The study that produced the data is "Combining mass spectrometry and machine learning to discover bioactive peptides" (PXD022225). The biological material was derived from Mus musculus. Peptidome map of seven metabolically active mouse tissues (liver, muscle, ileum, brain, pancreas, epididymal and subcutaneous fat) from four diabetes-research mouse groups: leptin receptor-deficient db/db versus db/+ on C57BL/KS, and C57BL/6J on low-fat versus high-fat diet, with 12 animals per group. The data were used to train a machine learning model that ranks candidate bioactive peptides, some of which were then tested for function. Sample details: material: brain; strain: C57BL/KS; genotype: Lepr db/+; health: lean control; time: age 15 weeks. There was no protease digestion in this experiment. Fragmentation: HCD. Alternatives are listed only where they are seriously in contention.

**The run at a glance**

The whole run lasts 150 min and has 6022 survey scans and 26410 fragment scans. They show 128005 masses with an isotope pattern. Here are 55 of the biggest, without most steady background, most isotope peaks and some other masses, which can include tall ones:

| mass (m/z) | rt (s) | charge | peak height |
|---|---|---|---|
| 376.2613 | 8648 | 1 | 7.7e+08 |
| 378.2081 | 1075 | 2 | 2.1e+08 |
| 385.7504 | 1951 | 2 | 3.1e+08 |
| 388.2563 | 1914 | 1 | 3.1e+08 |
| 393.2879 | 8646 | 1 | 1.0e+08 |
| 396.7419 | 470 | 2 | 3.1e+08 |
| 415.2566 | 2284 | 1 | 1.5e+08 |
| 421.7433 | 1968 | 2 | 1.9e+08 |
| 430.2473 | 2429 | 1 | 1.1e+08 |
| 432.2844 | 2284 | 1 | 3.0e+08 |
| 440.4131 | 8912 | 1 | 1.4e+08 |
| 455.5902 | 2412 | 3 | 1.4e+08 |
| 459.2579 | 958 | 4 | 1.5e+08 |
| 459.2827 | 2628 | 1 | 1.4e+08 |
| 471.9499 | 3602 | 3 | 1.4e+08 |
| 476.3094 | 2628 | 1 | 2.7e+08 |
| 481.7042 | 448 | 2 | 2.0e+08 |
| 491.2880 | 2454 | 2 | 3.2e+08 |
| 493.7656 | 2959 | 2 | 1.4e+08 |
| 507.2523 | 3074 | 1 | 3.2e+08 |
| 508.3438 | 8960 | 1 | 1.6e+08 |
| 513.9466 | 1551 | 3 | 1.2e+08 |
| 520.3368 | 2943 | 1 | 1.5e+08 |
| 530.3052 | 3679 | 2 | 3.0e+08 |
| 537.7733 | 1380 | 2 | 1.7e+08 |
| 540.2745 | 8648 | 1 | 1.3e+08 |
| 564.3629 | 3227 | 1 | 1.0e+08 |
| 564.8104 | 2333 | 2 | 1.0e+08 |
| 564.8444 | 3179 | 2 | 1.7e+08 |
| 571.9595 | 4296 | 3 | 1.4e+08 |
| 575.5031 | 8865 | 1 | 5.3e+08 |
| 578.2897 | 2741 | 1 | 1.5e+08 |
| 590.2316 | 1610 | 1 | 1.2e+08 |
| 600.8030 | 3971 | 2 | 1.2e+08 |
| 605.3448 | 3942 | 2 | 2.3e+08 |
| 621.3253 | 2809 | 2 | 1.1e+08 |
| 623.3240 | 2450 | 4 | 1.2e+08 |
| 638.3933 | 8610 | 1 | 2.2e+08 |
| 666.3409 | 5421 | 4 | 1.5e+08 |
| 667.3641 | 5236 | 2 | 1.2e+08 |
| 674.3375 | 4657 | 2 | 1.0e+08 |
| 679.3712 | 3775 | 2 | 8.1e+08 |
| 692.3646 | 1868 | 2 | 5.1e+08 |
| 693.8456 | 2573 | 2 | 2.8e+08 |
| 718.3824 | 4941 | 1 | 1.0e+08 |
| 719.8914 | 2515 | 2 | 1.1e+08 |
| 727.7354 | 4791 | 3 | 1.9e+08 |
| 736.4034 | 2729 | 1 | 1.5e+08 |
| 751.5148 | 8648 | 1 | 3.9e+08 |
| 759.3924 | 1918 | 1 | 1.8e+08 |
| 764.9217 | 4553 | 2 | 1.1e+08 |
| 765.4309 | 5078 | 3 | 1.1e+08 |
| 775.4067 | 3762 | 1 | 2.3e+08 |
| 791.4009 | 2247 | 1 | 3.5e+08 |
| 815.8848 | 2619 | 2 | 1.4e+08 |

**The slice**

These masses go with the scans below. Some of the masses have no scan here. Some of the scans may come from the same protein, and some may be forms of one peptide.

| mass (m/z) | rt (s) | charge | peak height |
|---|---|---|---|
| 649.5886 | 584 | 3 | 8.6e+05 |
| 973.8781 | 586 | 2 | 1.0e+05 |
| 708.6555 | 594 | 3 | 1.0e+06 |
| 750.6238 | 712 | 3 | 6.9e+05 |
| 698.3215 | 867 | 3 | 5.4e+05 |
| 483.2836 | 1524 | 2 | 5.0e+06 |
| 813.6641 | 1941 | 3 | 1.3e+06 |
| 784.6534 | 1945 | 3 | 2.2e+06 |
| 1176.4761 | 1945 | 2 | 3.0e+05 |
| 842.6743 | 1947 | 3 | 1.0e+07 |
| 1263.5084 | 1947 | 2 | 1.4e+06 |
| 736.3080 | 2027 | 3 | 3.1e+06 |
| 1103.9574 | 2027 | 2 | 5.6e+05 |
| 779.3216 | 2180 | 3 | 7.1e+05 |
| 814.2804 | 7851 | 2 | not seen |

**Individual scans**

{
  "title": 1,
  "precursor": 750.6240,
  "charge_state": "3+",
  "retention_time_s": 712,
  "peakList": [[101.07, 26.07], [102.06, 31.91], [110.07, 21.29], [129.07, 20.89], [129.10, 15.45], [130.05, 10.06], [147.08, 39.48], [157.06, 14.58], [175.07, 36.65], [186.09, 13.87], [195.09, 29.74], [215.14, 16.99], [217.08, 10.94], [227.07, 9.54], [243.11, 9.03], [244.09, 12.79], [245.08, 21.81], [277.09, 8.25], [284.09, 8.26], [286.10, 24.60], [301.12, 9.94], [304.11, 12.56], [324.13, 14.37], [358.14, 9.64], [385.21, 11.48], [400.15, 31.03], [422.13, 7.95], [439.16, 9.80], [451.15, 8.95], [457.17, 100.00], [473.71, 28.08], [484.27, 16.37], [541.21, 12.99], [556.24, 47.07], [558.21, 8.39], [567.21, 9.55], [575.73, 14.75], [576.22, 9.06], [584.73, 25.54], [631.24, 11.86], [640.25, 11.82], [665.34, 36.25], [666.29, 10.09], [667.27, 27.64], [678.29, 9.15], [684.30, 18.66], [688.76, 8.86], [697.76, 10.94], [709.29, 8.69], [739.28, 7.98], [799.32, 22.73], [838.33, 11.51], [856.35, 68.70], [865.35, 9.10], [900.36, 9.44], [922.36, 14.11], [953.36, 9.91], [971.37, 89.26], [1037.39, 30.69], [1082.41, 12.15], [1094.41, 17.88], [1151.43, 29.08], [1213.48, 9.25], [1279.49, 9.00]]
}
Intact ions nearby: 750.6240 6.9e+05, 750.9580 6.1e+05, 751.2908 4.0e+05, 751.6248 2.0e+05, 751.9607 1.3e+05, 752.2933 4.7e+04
Call: SSEM(+15.99)ARDEDGGQDGDQVGHED (99%)
Source protein: Proenkephalin-B (Pdyn, O35417)
Peaks accounted for:
Imm-Q 101.07
Imm-E 102.06
Imm-H 110.07
a2 147.08
b2-H2O 157.06
b2 175.07
internal GQ 186.09
internal GH 195.09
internal SE 217.08
internal GGQ 243.11
internal QD 244.09
y2-H2O 245.08
internal EM(+15.99) 277.09
b3-H2O 286.10
internal GQD 301.12
b3 304.11
internal GHE 324.13
internal DGGQ 358.14
y3 400.15
y4-H2O 439.16
b4 451.15
y4 457.17
y10-H2O++ 541.21
y5 556.24
b11-H2O++ 567.21
b11++ 576.22
b12-H2O++ 631.24
b12++ 640.25
y6-H2O 666.29
y6-NH3 667.27
b6 678.29
y6 684.30
b13-H2O++ 688.76
b13++ 697.76
y7 799.32
y8-H2O 838.33
y8 856.35
y17++ 900.36
b8 922.36
y9-H2O 953.36
y9 971.37
b9 1037.39
y10-NH3 1082.41
b10 1094.41
b11 1151.43
y12 1213.48
b12 1279.49

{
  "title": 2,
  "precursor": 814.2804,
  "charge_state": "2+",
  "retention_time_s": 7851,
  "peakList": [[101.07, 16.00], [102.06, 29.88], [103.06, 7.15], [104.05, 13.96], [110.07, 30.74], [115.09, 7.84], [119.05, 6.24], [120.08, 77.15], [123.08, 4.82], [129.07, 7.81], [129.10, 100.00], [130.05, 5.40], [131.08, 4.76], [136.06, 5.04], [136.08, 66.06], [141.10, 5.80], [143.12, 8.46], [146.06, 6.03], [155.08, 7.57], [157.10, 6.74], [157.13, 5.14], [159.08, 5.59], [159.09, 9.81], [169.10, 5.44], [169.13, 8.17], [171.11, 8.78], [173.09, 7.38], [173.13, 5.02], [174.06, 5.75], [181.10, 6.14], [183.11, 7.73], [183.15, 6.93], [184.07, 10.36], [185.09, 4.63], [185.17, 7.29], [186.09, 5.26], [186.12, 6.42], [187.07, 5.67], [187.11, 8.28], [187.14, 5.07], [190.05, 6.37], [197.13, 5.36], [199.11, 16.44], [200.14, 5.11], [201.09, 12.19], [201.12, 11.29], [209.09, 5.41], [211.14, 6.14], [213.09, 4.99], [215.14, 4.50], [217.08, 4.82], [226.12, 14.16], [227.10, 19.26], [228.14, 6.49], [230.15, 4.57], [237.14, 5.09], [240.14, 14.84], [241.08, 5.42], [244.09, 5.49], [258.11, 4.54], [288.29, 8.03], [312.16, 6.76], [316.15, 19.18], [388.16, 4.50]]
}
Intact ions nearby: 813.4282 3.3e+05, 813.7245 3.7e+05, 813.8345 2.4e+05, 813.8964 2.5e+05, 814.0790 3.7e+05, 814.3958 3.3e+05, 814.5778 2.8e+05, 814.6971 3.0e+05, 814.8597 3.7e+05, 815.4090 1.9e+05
Call: none found

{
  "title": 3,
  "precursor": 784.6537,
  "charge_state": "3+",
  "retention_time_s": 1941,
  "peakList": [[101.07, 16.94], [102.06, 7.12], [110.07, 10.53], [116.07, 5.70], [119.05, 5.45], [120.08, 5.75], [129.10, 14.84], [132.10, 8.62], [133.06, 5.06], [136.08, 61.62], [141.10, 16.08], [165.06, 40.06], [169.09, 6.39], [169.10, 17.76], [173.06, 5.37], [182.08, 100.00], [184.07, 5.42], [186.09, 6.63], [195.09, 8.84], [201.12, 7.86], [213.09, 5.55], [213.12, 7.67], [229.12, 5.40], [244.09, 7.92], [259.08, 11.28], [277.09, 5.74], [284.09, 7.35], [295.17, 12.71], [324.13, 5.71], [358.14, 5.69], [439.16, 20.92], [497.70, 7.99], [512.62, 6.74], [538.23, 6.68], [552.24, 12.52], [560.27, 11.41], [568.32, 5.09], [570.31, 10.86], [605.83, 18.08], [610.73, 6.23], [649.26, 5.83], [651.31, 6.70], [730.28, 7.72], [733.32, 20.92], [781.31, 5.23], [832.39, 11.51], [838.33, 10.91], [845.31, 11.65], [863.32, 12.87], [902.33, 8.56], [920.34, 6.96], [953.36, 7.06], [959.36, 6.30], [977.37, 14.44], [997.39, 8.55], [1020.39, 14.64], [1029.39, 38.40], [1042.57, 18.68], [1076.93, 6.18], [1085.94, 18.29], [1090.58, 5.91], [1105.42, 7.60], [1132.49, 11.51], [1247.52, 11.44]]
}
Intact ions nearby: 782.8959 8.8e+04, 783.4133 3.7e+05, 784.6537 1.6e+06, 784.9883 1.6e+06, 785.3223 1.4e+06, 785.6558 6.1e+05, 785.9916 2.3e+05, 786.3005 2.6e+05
Call: EM(+15.99)ARDEDGGQDGDQVGHEDLY (99%)
Source protein: Proenkephalin-B (Pdyn, O35417)
Peaks accounted for:
Imm-Q 101.07
a1 102.06
Imm-H 110.07
Imm-Y 136.08
internal DG 173.06
y1 182.08
internal GQ 186.09
internal GH 195.09
internal DL-CO 201.12
b2-CH4SO 213.09
internal DL 229.12
internal QD 244.09
b2-H2O 259.08
b2 277.09
y2 295.17
internal GHE 324.13
internal DGGQ 358.14
internal GHED 439.16
b11++ 610.73
b6-H2O 730.28
y6 733.32
y7 832.39
b7-H2O 845.31
b7 863.32
b8-H2O 902.33
b8 920.34
b9-H2O 959.36
b9 977.37
b19-H2O++ 1020.39
b19++ 1029.39
b20-H2O++ 1076.93
b20++ 1085.94
b10 1105.42
y10 1132.49
y11 1247.52

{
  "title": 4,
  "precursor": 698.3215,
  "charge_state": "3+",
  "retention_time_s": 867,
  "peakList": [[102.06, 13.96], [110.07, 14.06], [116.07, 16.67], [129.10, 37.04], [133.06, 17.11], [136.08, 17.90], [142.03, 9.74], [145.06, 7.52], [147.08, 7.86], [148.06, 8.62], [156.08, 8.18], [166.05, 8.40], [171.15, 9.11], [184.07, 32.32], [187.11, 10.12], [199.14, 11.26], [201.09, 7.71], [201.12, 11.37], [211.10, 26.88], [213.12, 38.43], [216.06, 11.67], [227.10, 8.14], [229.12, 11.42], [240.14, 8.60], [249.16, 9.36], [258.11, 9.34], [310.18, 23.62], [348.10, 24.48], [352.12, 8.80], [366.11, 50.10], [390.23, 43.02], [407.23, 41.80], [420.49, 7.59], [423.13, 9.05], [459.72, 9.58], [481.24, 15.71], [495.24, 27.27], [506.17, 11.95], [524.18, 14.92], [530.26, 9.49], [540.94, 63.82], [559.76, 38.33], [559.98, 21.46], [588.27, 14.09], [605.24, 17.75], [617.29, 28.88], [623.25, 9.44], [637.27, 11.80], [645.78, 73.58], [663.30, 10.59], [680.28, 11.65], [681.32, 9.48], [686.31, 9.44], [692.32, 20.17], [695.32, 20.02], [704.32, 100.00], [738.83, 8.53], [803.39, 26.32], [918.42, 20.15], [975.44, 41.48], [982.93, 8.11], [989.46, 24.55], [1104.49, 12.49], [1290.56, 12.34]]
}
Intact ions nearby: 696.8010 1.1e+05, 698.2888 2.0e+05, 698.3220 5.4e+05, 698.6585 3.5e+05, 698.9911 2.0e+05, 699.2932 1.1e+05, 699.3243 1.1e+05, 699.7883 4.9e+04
Call: KEDRSASSGAEGDVSSEREP (99%)
Source protein: D-aminoacyl-tRNA deacylase 1 (Dtd1, Q9DD18)
Peaks accounted for:
Imm-E 102.06
y1 116.07
internal SG 145.06
internal VS 187.11
internal AE 201.09
y2-H2O 227.10
b2-H2O 240.14
internal GAE 258.11
b9++ 459.72
b10++ 495.24
y4 530.26
b11++ 559.76
b12++ 588.27
y5 617.29
b13-NH3++ 637.27
b13++ 645.78
y6-H2O 686.31
parent-H2O+++ 692.32
b14++ 695.32
y6 704.32
b15++ 738.83
y7 803.39
b9 918.42
y9 975.44
y19++ 982.93
b10 989.46
y10 1104.49
b13 1290.56

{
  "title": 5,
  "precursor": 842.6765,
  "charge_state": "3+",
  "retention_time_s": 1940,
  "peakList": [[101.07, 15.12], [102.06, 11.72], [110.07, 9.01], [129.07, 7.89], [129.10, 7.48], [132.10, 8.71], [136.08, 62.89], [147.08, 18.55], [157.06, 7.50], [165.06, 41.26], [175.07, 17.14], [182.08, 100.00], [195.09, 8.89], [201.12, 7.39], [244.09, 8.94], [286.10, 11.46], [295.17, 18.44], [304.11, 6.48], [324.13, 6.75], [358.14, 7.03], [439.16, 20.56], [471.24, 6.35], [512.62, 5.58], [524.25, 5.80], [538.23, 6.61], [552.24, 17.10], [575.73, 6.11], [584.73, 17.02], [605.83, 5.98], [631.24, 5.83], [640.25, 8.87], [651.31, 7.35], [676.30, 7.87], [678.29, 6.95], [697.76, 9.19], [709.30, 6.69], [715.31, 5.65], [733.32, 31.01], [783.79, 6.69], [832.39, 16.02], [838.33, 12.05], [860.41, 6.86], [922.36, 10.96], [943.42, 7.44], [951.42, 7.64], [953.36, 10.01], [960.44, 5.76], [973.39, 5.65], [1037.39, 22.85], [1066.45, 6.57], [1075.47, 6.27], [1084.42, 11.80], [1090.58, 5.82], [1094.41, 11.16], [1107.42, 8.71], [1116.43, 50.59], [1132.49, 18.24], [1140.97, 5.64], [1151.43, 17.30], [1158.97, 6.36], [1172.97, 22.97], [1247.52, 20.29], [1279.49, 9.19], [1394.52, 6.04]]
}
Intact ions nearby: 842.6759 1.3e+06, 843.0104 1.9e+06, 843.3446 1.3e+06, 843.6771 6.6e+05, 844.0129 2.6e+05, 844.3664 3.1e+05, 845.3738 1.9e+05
Relative to scan 3, the neutral mass is about 174.07 Da heavier. The peaks in common include that scan's y1, y2, y6, y7, y10 and y11. Moved by the same mass, divided by the ion's charge: scan 3's b7 to 1037.39 (b9 here), b8 to 1094.41 (b10 here), b9 to 1151.43 (b11 here), b10 to 1279.49 (b12 here), b11++ to 697.76 (b13++ here).
Call: SSEM(+15.99)ARDEDGGQDGDQVGHEDLY (99%)
Source protein: Proenkephalin-B (Pdyn, O35417)
Peaks accounted for:
Imm-Q 101.07
Imm-E 102.06
Imm-H 110.07
Imm-Y 136.08
a2 147.08
b2-H2O 157.06
b2 175.07
y1 182.08
internal GH 195.09
internal QD 244.09
b3-H2O 286.10
y2 295.17
b3 304.11
internal GHE 324.13
internal DGGQ 358.14
internal GHED 439.16
b12-H2O++ 631.24
b12++ 640.25
y5 676.30
b6 678.29
b13++ 697.76
y6-H2O 715.31
y6 733.32
b15++ 783.79
y7 832.39
b8 922.36
y8-NH3 943.42
y8 960.44
b9-CH4SO 973.39
b9 1037.39
y9 1075.47
b10 1094.41
b21-H2O++ 1107.42
b21++ 1116.43
y10 1132.49
b11 1151.43
b22++ 1172.97
y11 1247.52
b12 1279.49
b13 1394.52

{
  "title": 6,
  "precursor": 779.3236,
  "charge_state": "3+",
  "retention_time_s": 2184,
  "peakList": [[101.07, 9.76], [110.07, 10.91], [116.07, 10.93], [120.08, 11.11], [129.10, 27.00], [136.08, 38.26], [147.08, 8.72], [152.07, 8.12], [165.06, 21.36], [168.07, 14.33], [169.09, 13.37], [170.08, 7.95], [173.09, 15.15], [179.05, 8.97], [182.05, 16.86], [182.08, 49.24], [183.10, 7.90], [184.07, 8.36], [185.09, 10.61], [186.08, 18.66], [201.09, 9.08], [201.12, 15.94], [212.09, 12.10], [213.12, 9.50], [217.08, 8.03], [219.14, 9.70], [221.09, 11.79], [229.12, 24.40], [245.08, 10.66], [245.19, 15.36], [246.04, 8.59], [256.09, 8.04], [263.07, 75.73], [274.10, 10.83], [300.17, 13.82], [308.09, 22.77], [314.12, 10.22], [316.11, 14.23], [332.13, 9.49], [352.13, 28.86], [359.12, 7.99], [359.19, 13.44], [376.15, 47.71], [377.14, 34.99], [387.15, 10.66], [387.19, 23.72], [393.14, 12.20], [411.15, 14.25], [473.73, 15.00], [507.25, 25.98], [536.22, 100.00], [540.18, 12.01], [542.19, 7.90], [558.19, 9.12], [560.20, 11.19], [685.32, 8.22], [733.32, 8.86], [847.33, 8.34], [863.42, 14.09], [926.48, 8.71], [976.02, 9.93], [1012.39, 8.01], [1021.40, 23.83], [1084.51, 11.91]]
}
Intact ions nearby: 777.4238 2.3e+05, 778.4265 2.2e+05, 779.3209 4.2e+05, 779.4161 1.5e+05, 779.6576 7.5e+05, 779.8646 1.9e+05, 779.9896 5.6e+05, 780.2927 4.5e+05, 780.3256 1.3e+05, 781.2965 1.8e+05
Against scan 3, the neutral mass is about 15.99 Da lighter. Shared peaks include scan 3's y1 and y6. Shifted by that mass, divided by the ion's charge: that scan's b7 to 847.33, b19++ to 1021.40.
Call: EMARDEDGGQDGDQVGHEDLY (90%)
Source protein: Proenkephalin-B (Pdyn, O35417)
Peaks accounted for:
Imm-Q 101.07
Imm-H 110.07
Imm-Y 136.08
y1 182.08
b3-H2O 314.12
b3 332.13
y6 733.32
b7 847.33
b19-H2O++ 1012.39
b19++ 1021.40

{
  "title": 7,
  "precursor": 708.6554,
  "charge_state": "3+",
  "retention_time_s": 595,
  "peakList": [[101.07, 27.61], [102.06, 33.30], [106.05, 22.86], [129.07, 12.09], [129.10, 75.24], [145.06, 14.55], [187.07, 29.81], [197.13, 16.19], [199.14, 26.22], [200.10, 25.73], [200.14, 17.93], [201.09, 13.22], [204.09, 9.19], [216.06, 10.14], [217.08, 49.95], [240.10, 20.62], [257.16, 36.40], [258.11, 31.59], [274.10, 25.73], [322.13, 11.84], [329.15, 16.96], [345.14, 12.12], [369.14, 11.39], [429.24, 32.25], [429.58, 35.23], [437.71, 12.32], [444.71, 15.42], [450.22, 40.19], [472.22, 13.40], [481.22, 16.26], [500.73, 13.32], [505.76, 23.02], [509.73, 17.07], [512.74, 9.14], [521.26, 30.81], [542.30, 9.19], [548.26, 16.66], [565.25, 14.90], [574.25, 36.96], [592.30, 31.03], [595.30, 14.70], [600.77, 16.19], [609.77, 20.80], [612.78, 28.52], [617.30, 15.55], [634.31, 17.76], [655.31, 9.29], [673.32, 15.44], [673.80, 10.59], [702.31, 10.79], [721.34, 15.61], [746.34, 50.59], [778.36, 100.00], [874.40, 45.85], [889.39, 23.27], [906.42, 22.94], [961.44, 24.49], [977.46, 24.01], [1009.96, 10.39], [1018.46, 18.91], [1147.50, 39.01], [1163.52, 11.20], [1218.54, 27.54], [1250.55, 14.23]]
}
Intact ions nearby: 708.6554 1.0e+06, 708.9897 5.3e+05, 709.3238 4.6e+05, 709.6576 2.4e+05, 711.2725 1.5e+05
Call: GQRSSTEQSGEAQGEAAKSES (99%)
Source protein: cAMP-dependent protein kinase inhibitor alpha (Pkia, P63248)
Peaks accounted for:
Imm-Q 101.07
Imm-E 102.06
y1 106.05
internal SG 145.06
internal GE 187.07
internal AQ 200.10
internal AK 200.14
internal EA 201.09
y2-H2O 217.08
internal EQ-H2O 240.10
internal EQ 258.11
internal SGE 274.10
y3 322.13
internal EAQ 329.15
internal EQS 345.14
b8++ 437.71
y9-H2O++ 444.71
y4 450.22
b9-H2O++ 472.22
b9++ 481.22
b10-H2O++ 500.73
b10++ 509.73
y5 521.26
b11-H2O++ 565.25
b11++ 574.25
y6 592.30
b12-H2O++ 600.77
b12++ 609.77
b6 617.30
b13++ 673.80
b14++ 702.31
y7 721.34
b7 746.34
y8 778.36
b8 874.40
y9-NH3 889.39
y9 906.42
b9 961.44
y10 977.46
b20++ 1009.96
b10 1018.46
b11 1147.50
y12 1163.52
b12 1218.54
y13 1250.55

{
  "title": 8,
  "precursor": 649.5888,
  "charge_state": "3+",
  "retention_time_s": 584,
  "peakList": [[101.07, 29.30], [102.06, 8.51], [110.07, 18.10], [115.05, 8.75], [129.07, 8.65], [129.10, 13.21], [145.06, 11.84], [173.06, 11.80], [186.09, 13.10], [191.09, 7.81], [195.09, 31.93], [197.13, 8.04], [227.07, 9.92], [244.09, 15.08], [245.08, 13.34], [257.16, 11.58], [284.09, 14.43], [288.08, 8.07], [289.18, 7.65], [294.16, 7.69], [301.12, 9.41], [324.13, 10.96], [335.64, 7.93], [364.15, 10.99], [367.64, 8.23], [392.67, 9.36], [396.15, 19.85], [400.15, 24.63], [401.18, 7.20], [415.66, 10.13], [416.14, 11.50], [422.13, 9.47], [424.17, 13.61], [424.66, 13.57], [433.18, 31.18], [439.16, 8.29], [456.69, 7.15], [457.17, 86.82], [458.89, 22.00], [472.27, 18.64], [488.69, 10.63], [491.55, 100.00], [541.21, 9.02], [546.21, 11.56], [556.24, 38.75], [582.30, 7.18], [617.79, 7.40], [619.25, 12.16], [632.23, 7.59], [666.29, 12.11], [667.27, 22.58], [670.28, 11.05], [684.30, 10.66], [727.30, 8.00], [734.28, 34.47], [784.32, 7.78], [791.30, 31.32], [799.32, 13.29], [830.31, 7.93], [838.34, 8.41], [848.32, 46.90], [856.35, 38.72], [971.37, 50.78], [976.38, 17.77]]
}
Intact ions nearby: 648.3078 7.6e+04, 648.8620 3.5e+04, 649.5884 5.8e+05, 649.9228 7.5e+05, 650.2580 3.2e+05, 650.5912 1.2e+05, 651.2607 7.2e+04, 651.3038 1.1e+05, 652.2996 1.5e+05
Against scan 1, the neutral mass is about 303.11 Da lighter. Shared peaks include scan 1's y3, y4, y5, y6, y7, y8 and y9. Shifted by that mass, divided by the ion's charge: that scan's b8 to 619.25 (b5 here), b9 to 734.28 (b6 here), b10 to 791.30 (b7 here), b11 to 848.32 (b8 here), b11++ to 424.66 (b8++ here).
Call: M(+15.99)ARDEDGGQDGDQVGHED (99%)
Source protein: Proenkephalin-B (Pdyn, O35417)
Peaks accounted for:
Imm-Q 101.07
Imm-E 102.06
Imm-H 110.07
internal GG 115.05
internal DG-CO 145.06
internal DG 173.06
internal GQ 186.09
a2 191.09
internal GH 195.09
internal QD 244.09
y2-H2O 245.08
internal DGD 288.08
internal VGH 294.16
internal GQD 301.12
internal GHE 324.13
b6++ 367.64
b7++ 396.15
y3 400.15
internal RDE 401.18
b8-H2O++ 415.66
internal QDGD 416.14
b8++ 424.66
y4-H2O 439.16
y4 457.17
b9++ 488.69
y10-H2O++ 541.21
b10++ 546.21
y5 556.24
b5 619.25
b12++ 632.23
y6-H2O 666.29
y6-NH3 667.27
b6-CH4SO 670.28
y6 684.30
b7-CH4SO 727.30
b6 734.28
b8-CH4SO 784.32
b7 791.30
y7 799.32
b8-H2O 830.31
y8-H2O 838.34
b8 848.32
y8 856.35
y9 971.37
b9 976.38

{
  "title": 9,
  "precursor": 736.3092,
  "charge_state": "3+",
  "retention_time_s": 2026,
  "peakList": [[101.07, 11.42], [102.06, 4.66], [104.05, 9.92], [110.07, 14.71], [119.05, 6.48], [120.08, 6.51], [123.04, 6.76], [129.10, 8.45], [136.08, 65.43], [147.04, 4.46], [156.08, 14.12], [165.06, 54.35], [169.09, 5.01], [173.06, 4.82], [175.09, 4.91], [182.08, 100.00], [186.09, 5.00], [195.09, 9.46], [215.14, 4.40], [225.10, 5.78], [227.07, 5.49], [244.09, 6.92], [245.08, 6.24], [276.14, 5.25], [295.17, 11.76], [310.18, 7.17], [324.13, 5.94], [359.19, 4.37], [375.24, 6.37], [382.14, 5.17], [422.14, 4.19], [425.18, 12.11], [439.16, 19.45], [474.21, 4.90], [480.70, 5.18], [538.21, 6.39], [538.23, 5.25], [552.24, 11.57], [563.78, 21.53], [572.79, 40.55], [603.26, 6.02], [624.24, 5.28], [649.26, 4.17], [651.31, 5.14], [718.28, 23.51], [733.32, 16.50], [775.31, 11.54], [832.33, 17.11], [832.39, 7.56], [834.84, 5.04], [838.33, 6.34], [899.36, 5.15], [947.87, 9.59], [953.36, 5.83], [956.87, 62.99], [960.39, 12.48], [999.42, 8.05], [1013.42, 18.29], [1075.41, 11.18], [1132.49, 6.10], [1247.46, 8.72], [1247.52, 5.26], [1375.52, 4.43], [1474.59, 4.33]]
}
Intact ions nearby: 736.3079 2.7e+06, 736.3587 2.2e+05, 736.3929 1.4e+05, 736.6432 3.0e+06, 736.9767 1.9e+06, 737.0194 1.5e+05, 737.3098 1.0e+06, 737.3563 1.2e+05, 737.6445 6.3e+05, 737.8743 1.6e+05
Against scan 6, the neutral mass is about 129.04 Da lighter. The peaks in common include that scan's y1 and y6. Moved by the same mass, divided by the ion's charge: that scan's b7 to 718.28 (b6 here), b19++ to 956.87 (b18++ here).
Call: MARDEDGGQDGDQVGHEDLY (99%)
Source protein: Proenkephalin-B (Pdyn, O35417)
Peaks accounted for:
Imm-Q 101.07
Imm-E 102.06
Imm-M 104.05
Imm-H 110.07
Imm-Y 136.08
internal DG 173.06
a2 175.09
y1 182.08
internal GQ 186.09
internal GH 195.09
internal DE-H2O 227.07
internal QD 244.09
internal DE 245.08
y2 295.17
internal GHE 324.13
b3 359.19
internal HED 382.14
internal GHED 439.16
b4 474.21
b9++ 480.70
b10++ 538.21
b5 603.26
b12++ 624.24
b6 718.28
y6 733.32
b7 775.31
b8 832.33
y7 832.39
b16++ 834.84
b17++ 899.36
b18-H2O++ 947.87
b18++ 956.87
b9 960.39
b19++ 1013.42
b10 1075.41
y10 1132.49
b12 1247.46
y11 1247.52
b13 1375.52
b14 1474.59

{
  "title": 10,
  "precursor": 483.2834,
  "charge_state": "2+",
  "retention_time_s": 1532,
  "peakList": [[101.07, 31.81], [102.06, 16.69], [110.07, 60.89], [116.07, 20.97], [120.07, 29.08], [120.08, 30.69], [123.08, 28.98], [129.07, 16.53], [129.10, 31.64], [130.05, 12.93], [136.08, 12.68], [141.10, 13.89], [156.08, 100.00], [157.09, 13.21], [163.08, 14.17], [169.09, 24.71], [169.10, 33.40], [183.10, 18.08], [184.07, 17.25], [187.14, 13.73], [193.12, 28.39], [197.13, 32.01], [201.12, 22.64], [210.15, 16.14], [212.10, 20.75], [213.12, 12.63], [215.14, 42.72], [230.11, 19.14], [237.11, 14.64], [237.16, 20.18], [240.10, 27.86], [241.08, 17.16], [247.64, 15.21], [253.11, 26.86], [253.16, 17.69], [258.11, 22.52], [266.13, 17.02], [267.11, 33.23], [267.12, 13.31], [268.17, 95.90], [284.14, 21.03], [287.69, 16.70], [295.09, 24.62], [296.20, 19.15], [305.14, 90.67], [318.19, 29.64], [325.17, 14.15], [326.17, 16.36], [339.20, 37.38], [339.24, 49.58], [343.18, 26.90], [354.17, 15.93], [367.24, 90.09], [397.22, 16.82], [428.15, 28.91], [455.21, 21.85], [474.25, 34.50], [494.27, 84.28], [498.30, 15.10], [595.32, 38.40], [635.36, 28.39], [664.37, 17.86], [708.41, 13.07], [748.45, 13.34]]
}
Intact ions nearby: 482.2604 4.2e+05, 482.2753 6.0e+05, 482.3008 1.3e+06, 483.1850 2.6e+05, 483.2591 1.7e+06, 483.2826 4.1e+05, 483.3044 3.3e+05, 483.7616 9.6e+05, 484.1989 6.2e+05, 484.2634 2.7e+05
Call: not identified

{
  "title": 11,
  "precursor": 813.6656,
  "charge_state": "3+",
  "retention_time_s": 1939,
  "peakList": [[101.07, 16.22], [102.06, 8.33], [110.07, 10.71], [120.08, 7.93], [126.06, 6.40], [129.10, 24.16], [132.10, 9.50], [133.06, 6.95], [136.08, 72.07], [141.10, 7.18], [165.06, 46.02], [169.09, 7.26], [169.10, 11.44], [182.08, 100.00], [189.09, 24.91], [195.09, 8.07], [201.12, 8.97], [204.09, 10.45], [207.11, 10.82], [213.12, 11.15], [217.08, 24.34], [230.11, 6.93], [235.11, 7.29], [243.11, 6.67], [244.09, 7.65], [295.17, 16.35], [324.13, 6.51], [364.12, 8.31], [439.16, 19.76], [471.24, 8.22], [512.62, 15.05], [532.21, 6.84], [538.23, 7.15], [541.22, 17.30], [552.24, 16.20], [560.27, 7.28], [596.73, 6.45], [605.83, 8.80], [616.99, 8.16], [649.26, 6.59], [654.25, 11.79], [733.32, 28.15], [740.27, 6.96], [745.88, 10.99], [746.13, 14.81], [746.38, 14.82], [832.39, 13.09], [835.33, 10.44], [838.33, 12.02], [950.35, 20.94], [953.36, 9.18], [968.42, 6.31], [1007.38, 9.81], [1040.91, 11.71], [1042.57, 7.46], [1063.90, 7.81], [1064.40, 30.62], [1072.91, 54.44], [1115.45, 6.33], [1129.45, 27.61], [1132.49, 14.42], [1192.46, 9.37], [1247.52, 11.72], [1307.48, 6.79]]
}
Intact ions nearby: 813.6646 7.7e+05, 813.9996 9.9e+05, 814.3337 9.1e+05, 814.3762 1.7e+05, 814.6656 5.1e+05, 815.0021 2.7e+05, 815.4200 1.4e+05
Against scan 5, this peptide measures about 87.03 Da lighter. Recurring here: scan 5's y1, y2, y6, y7, y10 and y11. Shifted by that mass: scan 5's b3 to 217.08 (b2 here), b8 to 835.33 (b7 here), b9 to 950.35 (b8 here), b10 to 1007.38 (b9 here), b11 to 1064.40 (b10 here).
Call: SEM(+15.99)ARDEDGGQDGDQVGHEDLY (99%)
Source protein: Proenkephalin-B (Pdyn, O35417)
Peaks accounted for:
Imm-Q 101.07
Imm-E 102.06
Imm-H 110.07
Imm-Y 136.08
y1 182.08
a2 189.09
internal GH 195.09
b2 217.08
internal GGQ 243.11
internal QD 244.09
y2 295.17
internal GHE 324.13
b3 364.12
internal GHED 439.16
b11++ 596.73
b12++ 654.25
y6 733.32
b14++ 740.27
y7 832.39
b7 835.33
b8 950.35
b9 1007.38
b20-H2O++ 1063.90
b10 1064.40
b20++ 1072.91
b21++ 1129.45
y10 1132.49
b11 1192.46
y11 1247.52
b12 1307.48

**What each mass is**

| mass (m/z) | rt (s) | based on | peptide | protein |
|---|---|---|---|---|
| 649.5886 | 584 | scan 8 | M(+15.99)ARDEDGGQDGDQVGHED | Pdyn |
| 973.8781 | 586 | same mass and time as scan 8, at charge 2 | M(+15.99)ARDEDGGQDGDQVGHED | Pdyn |
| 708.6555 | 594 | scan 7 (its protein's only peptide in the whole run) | GQRSSTEQSGEAQGEAAKSES | Pkia (rests on one peptide) |
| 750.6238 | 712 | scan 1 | SSEM(+15.99)ARDEDGGQDGDQVGHED | Pdyn |
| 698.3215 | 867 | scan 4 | KEDRSASSGAEGDVSSEREP | Dtd1 |
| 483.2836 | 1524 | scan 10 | unknown | - |
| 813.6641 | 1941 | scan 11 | SEM(+15.99)ARDEDGGQDGDQVGHEDLY | Pdyn |
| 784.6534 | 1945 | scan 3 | EM(+15.99)ARDEDGGQDGDQVGHEDLY | Pdyn |
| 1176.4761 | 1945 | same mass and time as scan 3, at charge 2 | EM(+15.99)ARDEDGGQDGDQVGHEDLY | Pdyn |
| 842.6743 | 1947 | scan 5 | SSEM(+15.99)ARDEDGGQDGDQVGHEDLY | Pdyn |
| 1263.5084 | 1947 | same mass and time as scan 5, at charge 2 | SSEM(+15.99)ARDEDGGQDGDQVGHEDLY | Pdyn |
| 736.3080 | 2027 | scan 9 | MARDEDGGQDGDQVGHEDLY | Pdyn |
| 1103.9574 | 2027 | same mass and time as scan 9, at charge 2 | MARDEDGGQDGDQVGHEDLY | Pdyn |
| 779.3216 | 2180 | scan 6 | EMARDEDGGQDGDQVGHEDLY | Pdyn |
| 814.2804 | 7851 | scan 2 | unknown | - |

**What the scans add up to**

- Scans 1, 3, 5, 6, 8, 9 and 11: 6 peptides of Proenkephalin-B (Pdyn, O35417). These scans cover residues 177-199 of its 248 residues.